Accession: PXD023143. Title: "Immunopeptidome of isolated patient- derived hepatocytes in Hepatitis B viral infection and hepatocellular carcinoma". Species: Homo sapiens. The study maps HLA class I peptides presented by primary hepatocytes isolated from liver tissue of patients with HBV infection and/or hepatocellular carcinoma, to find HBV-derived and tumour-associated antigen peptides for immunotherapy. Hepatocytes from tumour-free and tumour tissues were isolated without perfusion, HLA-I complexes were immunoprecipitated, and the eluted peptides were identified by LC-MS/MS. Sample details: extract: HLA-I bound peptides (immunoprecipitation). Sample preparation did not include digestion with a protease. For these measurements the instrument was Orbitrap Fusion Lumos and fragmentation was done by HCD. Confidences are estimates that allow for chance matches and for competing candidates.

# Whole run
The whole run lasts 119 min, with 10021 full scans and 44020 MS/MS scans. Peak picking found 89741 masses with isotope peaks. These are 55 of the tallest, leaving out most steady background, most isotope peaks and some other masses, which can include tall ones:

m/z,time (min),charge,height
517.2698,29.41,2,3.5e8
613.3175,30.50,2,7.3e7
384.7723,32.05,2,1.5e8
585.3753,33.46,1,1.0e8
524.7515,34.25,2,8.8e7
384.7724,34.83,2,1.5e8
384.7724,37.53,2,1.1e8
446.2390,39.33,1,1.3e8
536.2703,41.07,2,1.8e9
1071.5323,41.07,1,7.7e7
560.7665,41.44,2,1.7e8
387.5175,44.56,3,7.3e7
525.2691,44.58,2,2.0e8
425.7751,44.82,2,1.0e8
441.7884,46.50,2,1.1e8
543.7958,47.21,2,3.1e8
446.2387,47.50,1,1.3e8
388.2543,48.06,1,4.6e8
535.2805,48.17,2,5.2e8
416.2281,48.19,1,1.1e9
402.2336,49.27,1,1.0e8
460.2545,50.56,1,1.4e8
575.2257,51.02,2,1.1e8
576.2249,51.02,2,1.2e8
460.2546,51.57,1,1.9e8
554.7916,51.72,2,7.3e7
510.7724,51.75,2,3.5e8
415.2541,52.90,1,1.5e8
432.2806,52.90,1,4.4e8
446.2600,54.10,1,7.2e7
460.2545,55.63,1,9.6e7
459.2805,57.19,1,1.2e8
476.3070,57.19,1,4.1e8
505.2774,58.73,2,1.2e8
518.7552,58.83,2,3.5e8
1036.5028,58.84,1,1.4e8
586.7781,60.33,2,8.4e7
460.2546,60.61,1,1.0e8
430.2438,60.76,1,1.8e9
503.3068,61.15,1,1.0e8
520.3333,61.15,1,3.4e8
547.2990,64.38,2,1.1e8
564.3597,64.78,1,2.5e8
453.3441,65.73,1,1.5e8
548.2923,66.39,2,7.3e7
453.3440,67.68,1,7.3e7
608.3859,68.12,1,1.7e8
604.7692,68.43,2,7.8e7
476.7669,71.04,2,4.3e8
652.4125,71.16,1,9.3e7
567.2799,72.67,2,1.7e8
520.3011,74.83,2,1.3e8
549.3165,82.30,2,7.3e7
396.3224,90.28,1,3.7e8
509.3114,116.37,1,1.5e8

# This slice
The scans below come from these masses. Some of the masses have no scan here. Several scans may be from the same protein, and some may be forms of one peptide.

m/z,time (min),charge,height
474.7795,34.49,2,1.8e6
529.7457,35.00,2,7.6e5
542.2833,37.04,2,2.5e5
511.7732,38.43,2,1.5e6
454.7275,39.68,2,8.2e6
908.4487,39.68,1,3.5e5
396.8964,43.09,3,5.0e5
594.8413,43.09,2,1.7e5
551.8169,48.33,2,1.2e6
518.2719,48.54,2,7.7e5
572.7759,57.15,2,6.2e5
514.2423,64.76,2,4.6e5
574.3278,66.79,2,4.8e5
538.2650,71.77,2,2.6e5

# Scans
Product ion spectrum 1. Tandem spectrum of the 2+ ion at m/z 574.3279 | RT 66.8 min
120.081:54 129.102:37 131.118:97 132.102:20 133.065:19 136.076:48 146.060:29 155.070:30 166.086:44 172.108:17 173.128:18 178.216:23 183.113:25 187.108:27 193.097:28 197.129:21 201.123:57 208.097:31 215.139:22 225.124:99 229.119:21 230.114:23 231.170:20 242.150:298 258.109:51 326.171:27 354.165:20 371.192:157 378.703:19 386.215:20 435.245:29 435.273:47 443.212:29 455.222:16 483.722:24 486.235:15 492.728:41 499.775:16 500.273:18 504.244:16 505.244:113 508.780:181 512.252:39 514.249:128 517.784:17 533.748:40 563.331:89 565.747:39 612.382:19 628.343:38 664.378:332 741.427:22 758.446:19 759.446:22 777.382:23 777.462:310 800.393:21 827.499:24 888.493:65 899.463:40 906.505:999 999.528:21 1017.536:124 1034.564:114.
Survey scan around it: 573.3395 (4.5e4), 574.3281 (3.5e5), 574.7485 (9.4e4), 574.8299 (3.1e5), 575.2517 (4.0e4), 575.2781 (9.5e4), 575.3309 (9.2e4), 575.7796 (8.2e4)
Matched peaks: 166.09 (y(1)) | 435.27 (y(3)) | 563.33 (y(4)) | 664.38 (y(5)) | 777.46 (y(6)) | 906.51 (y(7)) | 1034.56 (y(8)) | 517.78 (y(8)(2+)) | 242.15 (b(2)) | 371.19 (b(3)) | 435.25 (b(7)(2+)) | 759.45 (y(6)-H2O) | 888.49 (y(7)-H2O) | 1017.54 (y(8)-NH3) | 508.78 (y(8)-H2O(2+)) | 225.12 (b(2)-NH3) | 354.17 (b(3)-NH3) | 197.13 (internal IT-H2O) | 215.14 (internal IT) | 230.11 (internal TQ) | 258.11 (internal QE) | 386.22 (internal TQR) | 120.08 (imm F)
What it could be:
- IQEITQRLF | very strong, 99%
From: Radixin (RDX, P35241)

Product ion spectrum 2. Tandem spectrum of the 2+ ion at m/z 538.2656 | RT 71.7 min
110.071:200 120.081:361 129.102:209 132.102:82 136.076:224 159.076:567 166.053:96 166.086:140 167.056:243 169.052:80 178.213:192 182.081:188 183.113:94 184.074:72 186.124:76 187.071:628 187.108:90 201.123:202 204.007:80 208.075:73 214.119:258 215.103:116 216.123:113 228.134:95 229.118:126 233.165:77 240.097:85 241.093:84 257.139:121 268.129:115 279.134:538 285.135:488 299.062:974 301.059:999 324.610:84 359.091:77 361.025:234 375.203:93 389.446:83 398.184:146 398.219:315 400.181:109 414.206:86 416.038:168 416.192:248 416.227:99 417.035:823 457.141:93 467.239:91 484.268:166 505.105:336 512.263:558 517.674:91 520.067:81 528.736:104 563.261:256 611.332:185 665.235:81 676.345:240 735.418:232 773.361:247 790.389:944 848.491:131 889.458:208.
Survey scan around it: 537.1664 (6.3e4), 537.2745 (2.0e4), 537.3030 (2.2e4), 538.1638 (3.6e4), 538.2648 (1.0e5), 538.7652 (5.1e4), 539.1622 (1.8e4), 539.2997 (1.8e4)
Matched peaks: 182.08 (y(1)) | 279.13 (y(2)) | 416.19 (y(3)) | 563.26 (y(4)) | 676.35 (y(5)) | 790.39 (y(6)) | 889.46 (y(7)) | 187.07 (b(2)) | 400.18 (b(4)) | 398.18 (y(3)-H2O) | 773.36 (y(6)-NH3) | 268.13 (b(3)-H2O) | 159.08 (a(2)) | 375.20 (internal NIF) | 398.22 (internal IFH) | 512.26 (internal NIFH) | 110.07 (imm H) | 120.08 (imm F) | 136.08 (imm Y)
What it could be:
- DAVNIFHPY | very strong, 99%
From: WD repeat- and FYVE domain-containing protein 4 (WDFY4, Q6ZS81)

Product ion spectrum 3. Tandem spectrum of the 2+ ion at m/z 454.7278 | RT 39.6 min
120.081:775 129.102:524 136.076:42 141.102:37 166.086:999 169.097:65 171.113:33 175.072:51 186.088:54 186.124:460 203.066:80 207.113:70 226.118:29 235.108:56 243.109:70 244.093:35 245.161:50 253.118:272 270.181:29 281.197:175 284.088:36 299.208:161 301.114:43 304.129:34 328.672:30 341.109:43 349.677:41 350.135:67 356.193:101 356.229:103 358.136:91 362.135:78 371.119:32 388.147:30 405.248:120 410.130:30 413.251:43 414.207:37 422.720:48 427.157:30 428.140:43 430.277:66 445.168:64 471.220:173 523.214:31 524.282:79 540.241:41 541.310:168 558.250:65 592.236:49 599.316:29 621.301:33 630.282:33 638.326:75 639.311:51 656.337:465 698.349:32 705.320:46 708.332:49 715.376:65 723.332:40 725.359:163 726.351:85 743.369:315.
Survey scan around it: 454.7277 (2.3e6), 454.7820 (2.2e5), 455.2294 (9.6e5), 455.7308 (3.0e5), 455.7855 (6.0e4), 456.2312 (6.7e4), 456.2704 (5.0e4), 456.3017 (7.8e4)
Matched peaks: 166.09 (y(1)) | 253.12 (y(2)) | 723.33 (y(7)) | 186.12 (b(2)) | 299.21 (b(3)) | 356.23 (b(4)) | 413.25 (b(5)) | 541.31 (b(6)) | 656.34 (b(7)) | 328.67 (b(7)(2+)) | 743.37 (b(8)) | 235.11 (y(2)-H2O) | 350.14 (y(3)-H2O) | 592.24 (y(6)-H2O) | 705.32 (y(7)-H2O) | 169.10 (b(2)-NH3) | 281.20 (b(3)-H2O) | 524.28 (b(6)-NH3) | 638.33 (b(7)-H2O) | 639.31 (b(7)-NH3) | 725.36 (b(8)-H2O) | 715.38 (a(8)) | 171.11 (internal LG) | 175.07 (internal DS-CO) | 186.09 (internal GQ) | 203.07 (internal DS) | 243.11 (internal GGQ) | 244.09 (internal QD) | 301.11 (internal GQD) | 356.19 (internal LGGQ) | 358.14 (internal GGQD) | 388.15 (internal GQDS) | 120.08 (imm F)
What it could be:
- GKLGGQDSF | very strong, 99%
From: Protein C-ets-1 (ETS1, P14921)

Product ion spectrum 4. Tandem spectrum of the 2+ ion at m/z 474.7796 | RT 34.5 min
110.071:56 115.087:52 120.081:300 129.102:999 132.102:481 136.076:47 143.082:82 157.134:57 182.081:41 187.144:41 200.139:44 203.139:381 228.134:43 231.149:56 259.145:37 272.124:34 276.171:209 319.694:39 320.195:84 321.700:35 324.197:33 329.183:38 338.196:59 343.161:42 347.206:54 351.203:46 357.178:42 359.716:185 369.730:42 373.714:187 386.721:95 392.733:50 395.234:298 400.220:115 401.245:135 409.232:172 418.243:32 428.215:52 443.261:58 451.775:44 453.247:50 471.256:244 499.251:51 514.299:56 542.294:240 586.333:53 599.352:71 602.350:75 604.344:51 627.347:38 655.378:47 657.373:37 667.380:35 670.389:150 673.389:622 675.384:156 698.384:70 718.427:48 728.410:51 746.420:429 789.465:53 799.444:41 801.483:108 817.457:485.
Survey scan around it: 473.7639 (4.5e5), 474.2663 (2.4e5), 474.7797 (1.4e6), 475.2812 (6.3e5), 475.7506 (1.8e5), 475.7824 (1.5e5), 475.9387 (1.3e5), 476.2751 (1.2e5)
Matched peaks: 132.10 (y(1)) | 203.14 (y(2)) | 602.35 (y(6)) | 673.39 (y(7)) | 801.48 (y(8)) | 401.25 (y(8)(2+)) | 276.17 (b(2)) | 347.21 (b(3)) | 604.34 (b(5)) | 675.38 (b(6)) | 338.20 (b(6)(2+)) | 746.42 (b(7)) | 373.71 (b(7)(2+)) | 817.46 (b(8)) | 409.23 (b(8)(2+)) | 655.38 (y(7)-H2O) | 392.73 (y(8)-NH3(2+)) | 259.15 (b(2)-NH3) | 586.33 (b(5)-H2O) | 657.37 (b(6)-H2O) | 728.41 (b(7)-H2O) | 799.44 (b(8)-H2O) | 718.43 (a(7)) | 789.47 (a(8)) | 115.09 (internal AA-CO) | 143.08 (internal AA) | 200.14 (internal KA) | 272.12 (internal EAA) | 329.18 (internal AKE) | 343.16 (internal EAAA) | 400.22 (internal AKEA) | 120.08 (imm F)
What it could be:
- FKAKEAAAL | very strong, 99%
From: V-type proton ATPase subunit G 1 (ATP6V1G1, O75348)

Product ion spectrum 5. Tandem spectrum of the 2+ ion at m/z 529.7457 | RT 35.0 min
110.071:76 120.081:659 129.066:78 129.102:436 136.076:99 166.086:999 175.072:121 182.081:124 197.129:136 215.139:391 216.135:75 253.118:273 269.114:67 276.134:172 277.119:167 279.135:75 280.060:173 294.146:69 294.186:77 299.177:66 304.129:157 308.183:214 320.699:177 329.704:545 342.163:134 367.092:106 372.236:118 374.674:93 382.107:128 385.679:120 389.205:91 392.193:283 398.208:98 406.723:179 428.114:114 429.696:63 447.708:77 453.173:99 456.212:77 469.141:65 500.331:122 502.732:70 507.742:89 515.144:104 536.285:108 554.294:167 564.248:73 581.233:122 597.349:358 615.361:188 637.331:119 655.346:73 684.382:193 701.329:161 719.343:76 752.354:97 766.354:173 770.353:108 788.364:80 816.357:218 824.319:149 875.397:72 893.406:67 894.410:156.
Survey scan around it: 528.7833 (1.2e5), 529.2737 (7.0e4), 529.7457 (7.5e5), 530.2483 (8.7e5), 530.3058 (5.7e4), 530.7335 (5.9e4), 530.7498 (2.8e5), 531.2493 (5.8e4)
Matched peaks: 166.09 (y(1)) | 253.12 (y(2)) | 816.36 (y(7)) | 719.34 (b(6)) | 893.41 (b(8)) | 752.35 (y(7)-CH4SO) | 554.29 (b(5)-H2O) | 655.35 (b(6)-CH4SO) | 701.33 (b(6)-H2O) | 788.36 (b(7)-H2O) | 875.40 (b(8)-H2O) | 215.14 (a(2)) | 120.08 (imm F)
What it could be:
- ELKNSM[Oxidation]SSF | moderate, 80%
- SKQEVM[Oxidation]SSF | very weak, 15%
The fragments do not clearly separate these candidates.
From: TBC1 domain family member 2B (TBC1D2B, Q9UPU7), if the peptide is right

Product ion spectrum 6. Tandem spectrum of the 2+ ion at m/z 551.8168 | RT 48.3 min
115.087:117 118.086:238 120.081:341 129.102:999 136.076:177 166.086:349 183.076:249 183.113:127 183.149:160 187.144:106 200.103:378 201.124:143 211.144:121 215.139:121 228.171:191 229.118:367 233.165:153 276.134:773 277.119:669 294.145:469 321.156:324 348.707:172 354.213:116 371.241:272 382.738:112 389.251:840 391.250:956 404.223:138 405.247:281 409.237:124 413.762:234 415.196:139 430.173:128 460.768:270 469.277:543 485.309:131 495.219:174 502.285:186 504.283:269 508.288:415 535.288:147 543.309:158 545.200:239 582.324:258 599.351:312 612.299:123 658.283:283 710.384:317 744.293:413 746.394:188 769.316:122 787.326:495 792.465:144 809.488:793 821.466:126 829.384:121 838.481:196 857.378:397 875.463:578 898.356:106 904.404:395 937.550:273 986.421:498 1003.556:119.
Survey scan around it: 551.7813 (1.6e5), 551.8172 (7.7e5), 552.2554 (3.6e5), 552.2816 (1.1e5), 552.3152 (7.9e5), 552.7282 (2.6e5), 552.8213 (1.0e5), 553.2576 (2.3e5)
Matched peaks: 166.09 (y(1)) | 294.15 (y(2)) | 504.28 (y(4)) | 875.46 (y(7)) | 1003.56 (y(8)) | 502.29 (y(8)(2+)) | 228.17 (b(2)) | 485.31 (b(4)) | 599.35 (b(5)) | 348.71 (b(6)(2+)) | 809.49 (b(7)) | 405.25 (b(7)(2+)) | 937.55 (b(8)) | 469.28 (b(8)(2+)) | 276.13 (y(2)-H2O) | 277.12 (y(2)-NH3) | 211.14 (b(2)-NH3) | 582.32 (b(5)-NH3) | 792.47 (b(7)-NH3) | 460.77 (b(8)-NH3(2+)) | 543.31 (prec-NH3(2+)) | 120.08 (imm F)
What it could be:
- VKKENPLQF | very strong, 99%
From: Radixin (RDX, P35241)

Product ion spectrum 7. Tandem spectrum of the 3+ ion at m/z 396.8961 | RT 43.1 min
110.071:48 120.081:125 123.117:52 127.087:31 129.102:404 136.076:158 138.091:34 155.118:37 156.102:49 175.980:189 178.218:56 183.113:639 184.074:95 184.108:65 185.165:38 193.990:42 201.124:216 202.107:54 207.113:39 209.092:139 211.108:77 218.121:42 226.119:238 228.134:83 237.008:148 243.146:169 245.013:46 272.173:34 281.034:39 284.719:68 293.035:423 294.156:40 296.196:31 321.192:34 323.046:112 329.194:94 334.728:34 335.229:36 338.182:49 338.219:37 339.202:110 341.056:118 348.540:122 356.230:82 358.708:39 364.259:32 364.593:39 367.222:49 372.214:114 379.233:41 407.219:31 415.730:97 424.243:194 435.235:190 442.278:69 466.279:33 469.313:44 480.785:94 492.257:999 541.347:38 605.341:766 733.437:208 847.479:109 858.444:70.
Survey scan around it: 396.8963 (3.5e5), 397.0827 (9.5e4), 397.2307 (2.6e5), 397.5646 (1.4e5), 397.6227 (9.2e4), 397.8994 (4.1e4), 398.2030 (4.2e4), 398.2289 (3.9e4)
Matched peaks: 338.18 (y(2)) | 435.24 (y(3)) | 218.12 (y(3)(2+)) | 492.26 (y(4)) | 605.34 (y(5)) | 733.44 (y(6)) | 367.22 (y(6)(2+)) | 847.48 (y(7)) | 424.24 (y(7)(2+)) | 480.79 (y(8)(2+)) | 358.71 (y(6)-NH3(2+)) | 415.73 (y(7)-NH3(2+)) | 211.11 (b(2)-H2O) | 201.12 (a(2)) | 228.13 (internal IN) | 243.15 (internal NK) | 356.23 (internal INK) | 469.31 (internal INKL) | 136.08 (imm Y)
What it could be:
- EVINKLGPRY | very strong, 99%
From: WD repeat- and FYVE domain-containing protein 4 (WDFY4, Q6ZS81)

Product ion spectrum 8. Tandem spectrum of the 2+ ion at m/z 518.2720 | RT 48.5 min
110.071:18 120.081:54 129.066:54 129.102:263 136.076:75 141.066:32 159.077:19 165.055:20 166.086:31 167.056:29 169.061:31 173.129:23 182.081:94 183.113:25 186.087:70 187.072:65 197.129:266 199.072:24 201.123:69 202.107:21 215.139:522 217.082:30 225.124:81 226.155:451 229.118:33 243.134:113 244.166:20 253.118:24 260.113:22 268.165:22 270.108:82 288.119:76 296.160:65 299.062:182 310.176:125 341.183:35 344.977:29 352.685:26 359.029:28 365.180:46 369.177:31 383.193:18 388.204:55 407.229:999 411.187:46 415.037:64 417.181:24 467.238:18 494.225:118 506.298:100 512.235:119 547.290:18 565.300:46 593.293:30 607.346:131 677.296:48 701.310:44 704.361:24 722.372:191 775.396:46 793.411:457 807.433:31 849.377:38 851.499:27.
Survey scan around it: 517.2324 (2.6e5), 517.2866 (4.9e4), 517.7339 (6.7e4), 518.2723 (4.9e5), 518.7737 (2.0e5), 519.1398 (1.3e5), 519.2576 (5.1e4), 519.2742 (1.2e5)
Matched peaks: 182.08 (y(1)) | 310.18 (y(2)) | 407.23 (y(3)) | 506.30 (y(4)) | 607.35 (y(5)) | 722.37 (y(6)) | 793.41 (y(7)) | 243.13 (b(2)) | 704.36 (y(6)-H2O) | 352.69 (y(6)-H2O(2+)) | 775.40 (y(7)-H2O) | 388.20 (y(7)-H2O(2+)) | 225.12 (b(2)-H2O) | 296.16 (b(3)-H2O) | 411.19 (b(4)-H2O) | 512.24 (b(5)-H2O) | 215.14 (a(2)) | 159.08 (internal AD-CO) | 173.13 (internal TV-CO) | 183.11 (internal TV-H2O) | 187.07 (internal AD) | 197.13 (internal VP) | 199.07 (internal DT-H2O) | 201.12 (internal TV) | 217.08 (internal DT) | 226.16 (internal PK) | 270.11 (internal ADT-H2O) | 288.12 (internal ADT) | 136.08 (imm Y)
What it could be:
- EIADTVPKY | very strong, 99%
From: Ran-binding protein 6 (RANBP6, O60518) (or a close relative)

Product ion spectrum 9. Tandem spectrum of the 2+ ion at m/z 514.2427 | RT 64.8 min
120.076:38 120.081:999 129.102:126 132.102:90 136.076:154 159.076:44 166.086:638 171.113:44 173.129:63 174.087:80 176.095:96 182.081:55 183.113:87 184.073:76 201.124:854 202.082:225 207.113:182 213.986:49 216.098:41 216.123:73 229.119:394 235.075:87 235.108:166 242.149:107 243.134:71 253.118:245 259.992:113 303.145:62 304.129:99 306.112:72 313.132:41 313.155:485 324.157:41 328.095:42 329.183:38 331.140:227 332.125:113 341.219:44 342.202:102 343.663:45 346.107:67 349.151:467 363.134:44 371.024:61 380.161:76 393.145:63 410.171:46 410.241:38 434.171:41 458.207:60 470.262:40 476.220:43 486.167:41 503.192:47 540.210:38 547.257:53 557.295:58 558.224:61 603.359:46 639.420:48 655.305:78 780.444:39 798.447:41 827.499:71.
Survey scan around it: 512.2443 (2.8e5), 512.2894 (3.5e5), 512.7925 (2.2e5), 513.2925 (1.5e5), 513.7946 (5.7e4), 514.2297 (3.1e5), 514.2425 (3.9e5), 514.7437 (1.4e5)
Matched peaks: 166.09 (y(1)) | 253.12 (y(2)) | 324.16 (y(3)) | 558.22 (y(5)) | 229.12 (b(2)) | 342.20 (b(3)) | 470.26 (b(4)) | 557.30 (b(5)) | 235.11 (y(2)-H2O) | 540.21 (y(5)-H2O) | 201.12 (a(2)) | 159.08 (internal AS) | 216.10 (internal QS) | 235.08 (internal SM[Oxidation]) | 242.15 (internal IQ) | 306.11 (internal SM[Oxidation]A) | 329.18 (internal IQS) | 363.13 (internal QSM[Oxidation]) | 393.15 (internal SM[Oxidation]AS) | 434.17 (internal QSM[Oxidation]A) | 476.22 (internal IQSM[Oxidation]) | 120.08 (imm F)
What it could be:
- DIIQSM[Oxidation]ASF | very strong, 99%
From: BBSome complex member BBS2 (BBS2, Q9BXC9)

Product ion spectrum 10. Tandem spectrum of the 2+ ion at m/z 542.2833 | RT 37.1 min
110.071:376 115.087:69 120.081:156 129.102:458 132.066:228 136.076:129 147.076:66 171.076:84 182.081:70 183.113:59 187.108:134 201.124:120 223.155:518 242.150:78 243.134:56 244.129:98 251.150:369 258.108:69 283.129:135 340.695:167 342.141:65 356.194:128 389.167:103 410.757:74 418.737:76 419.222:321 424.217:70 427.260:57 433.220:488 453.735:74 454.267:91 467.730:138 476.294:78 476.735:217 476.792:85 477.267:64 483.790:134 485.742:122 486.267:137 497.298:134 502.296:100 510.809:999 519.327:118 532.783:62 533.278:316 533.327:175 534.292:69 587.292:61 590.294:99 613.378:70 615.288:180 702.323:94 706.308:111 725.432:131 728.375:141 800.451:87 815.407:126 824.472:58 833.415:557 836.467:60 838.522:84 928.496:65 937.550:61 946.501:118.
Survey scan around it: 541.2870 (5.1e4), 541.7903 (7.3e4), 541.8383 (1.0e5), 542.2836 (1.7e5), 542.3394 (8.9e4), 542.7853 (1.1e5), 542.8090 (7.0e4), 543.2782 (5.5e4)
Matched peaks: 356.19 (y(3)) | 590.29 (y(5)) | 833.42 (y(7)) | 946.50 (y(8)) | 251.15 (b(2)) | 728.38 (b(6)) | 433.22 (b(7)(2+)) | 476.74 (b(8)(2+)) | 201.12 (y(2)-H2O) | 815.41 (y(7)-H2O) | 928.50 (y(8)-H2O) | 424.22 (b(7)-H2O(2+)) | 467.73 (b(8)-H2O(2+)) | 223.16 (a(2)) | 533.28 (prec-H2O(2+)) | 244.13 (internal KD) | 110.07 (imm H) | 120.08 (imm F)
What it could be:
- HIKDSFHSL | very strong, 99%
From: Protein max (MAX, P61244)

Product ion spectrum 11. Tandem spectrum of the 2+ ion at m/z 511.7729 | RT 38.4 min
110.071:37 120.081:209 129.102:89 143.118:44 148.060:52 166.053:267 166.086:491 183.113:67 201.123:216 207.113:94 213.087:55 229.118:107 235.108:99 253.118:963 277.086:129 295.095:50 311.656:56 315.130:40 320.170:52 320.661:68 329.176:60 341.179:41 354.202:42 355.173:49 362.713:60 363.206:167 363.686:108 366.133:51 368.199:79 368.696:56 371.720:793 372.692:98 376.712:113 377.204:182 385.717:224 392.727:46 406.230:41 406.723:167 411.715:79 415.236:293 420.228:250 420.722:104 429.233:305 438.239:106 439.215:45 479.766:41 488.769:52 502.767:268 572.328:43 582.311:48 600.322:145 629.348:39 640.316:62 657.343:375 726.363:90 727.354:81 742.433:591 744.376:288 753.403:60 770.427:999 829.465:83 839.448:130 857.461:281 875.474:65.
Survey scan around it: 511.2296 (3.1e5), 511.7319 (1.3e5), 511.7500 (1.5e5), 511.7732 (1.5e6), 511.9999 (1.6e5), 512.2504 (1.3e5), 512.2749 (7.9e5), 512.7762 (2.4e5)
Matched peaks: 166.09 (y(1)) | 253.12 (y(2)) | 600.32 (b(5)) | 657.34 (b(6)) | 329.18 (b(6)(2+)) | 770.43 (b(7)) | 385.72 (b(7)(2+)) | 857.46 (b(8)) | 429.23 (b(8)(2+)) | 235.11 (y(2)-H2O) | 582.31 (b(5)-H2O) | 640.32 (b(6)-NH3) | 320.17 (b(6)-H2O(2+)) | 320.66 (b(6)-NH3(2+)) | 753.40 (b(7)-NH3) | 376.71 (b(7)-H2O(2+)) | 377.20 (b(7)-NH3(2+)) | 839.45 (b(8)-H2O) | 420.23 (b(8)-H2O(2+)) | 420.72 (b(8)-NH3(2+)) | 572.33 (a(5)) | 629.35 (a(6)) | 742.43 (a(7)) | 829.47 (a(8)) | 502.77 (prec-H2O(2+)) | 183.11 (internal LS-H2O) | 201.12 (internal LS) | 120.08 (imm F)
What it could be:
- RKNNSGLSF | strong, 85%
From: Cullin-3 (CUL3, Q13618)

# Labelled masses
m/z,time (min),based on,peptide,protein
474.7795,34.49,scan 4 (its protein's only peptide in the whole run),FKAKEAAAL,ATP6V1G1 (rests on one peptide)
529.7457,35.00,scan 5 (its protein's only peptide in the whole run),ELKNSM[Oxidation]SSF (uncertain),"TBC1D2B, if the peptide is right (rests on one peptide)"
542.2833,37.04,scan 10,HIKDSFHSL,MAX
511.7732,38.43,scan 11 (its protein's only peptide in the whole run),RKNNSGLSF,CUL3 (rests on one peptide)
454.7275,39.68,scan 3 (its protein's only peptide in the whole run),GKLGGQDSF,ETS1 (rests on one peptide)
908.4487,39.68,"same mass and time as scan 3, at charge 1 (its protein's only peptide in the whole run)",GKLGGQDSF,ETS1 (rests on one peptide)
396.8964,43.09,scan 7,EVINKLGPRY,WDFY4
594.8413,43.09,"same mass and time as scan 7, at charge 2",EVINKLGPRY,WDFY4
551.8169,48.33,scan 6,VKKENPLQF,RDX
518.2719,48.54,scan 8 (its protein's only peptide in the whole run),EIADTVPKY,RANBP6 (or a close relative) (rests on one peptide)
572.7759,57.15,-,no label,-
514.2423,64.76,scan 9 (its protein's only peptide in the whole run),DIIQSM[Oxidation]ASF,BBS2 (rests on one peptide)
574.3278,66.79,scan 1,IQEITQRLF,RDX
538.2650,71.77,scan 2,DAVNIFHPY,WDFY4

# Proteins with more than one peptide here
- Scans 1 and 6: 2 peptides of Radixin (RDX, P35241). These scans cover residues 70-78 and 94-102 of its 583 residues.
- Scans 2 and 7: 2 peptides of WD repeat- and FYVE domain-containing protein 4 (WDFY4, Q6ZS81). These scans cover residues 1250-1259 and 2771-2779 of its 3184 residues.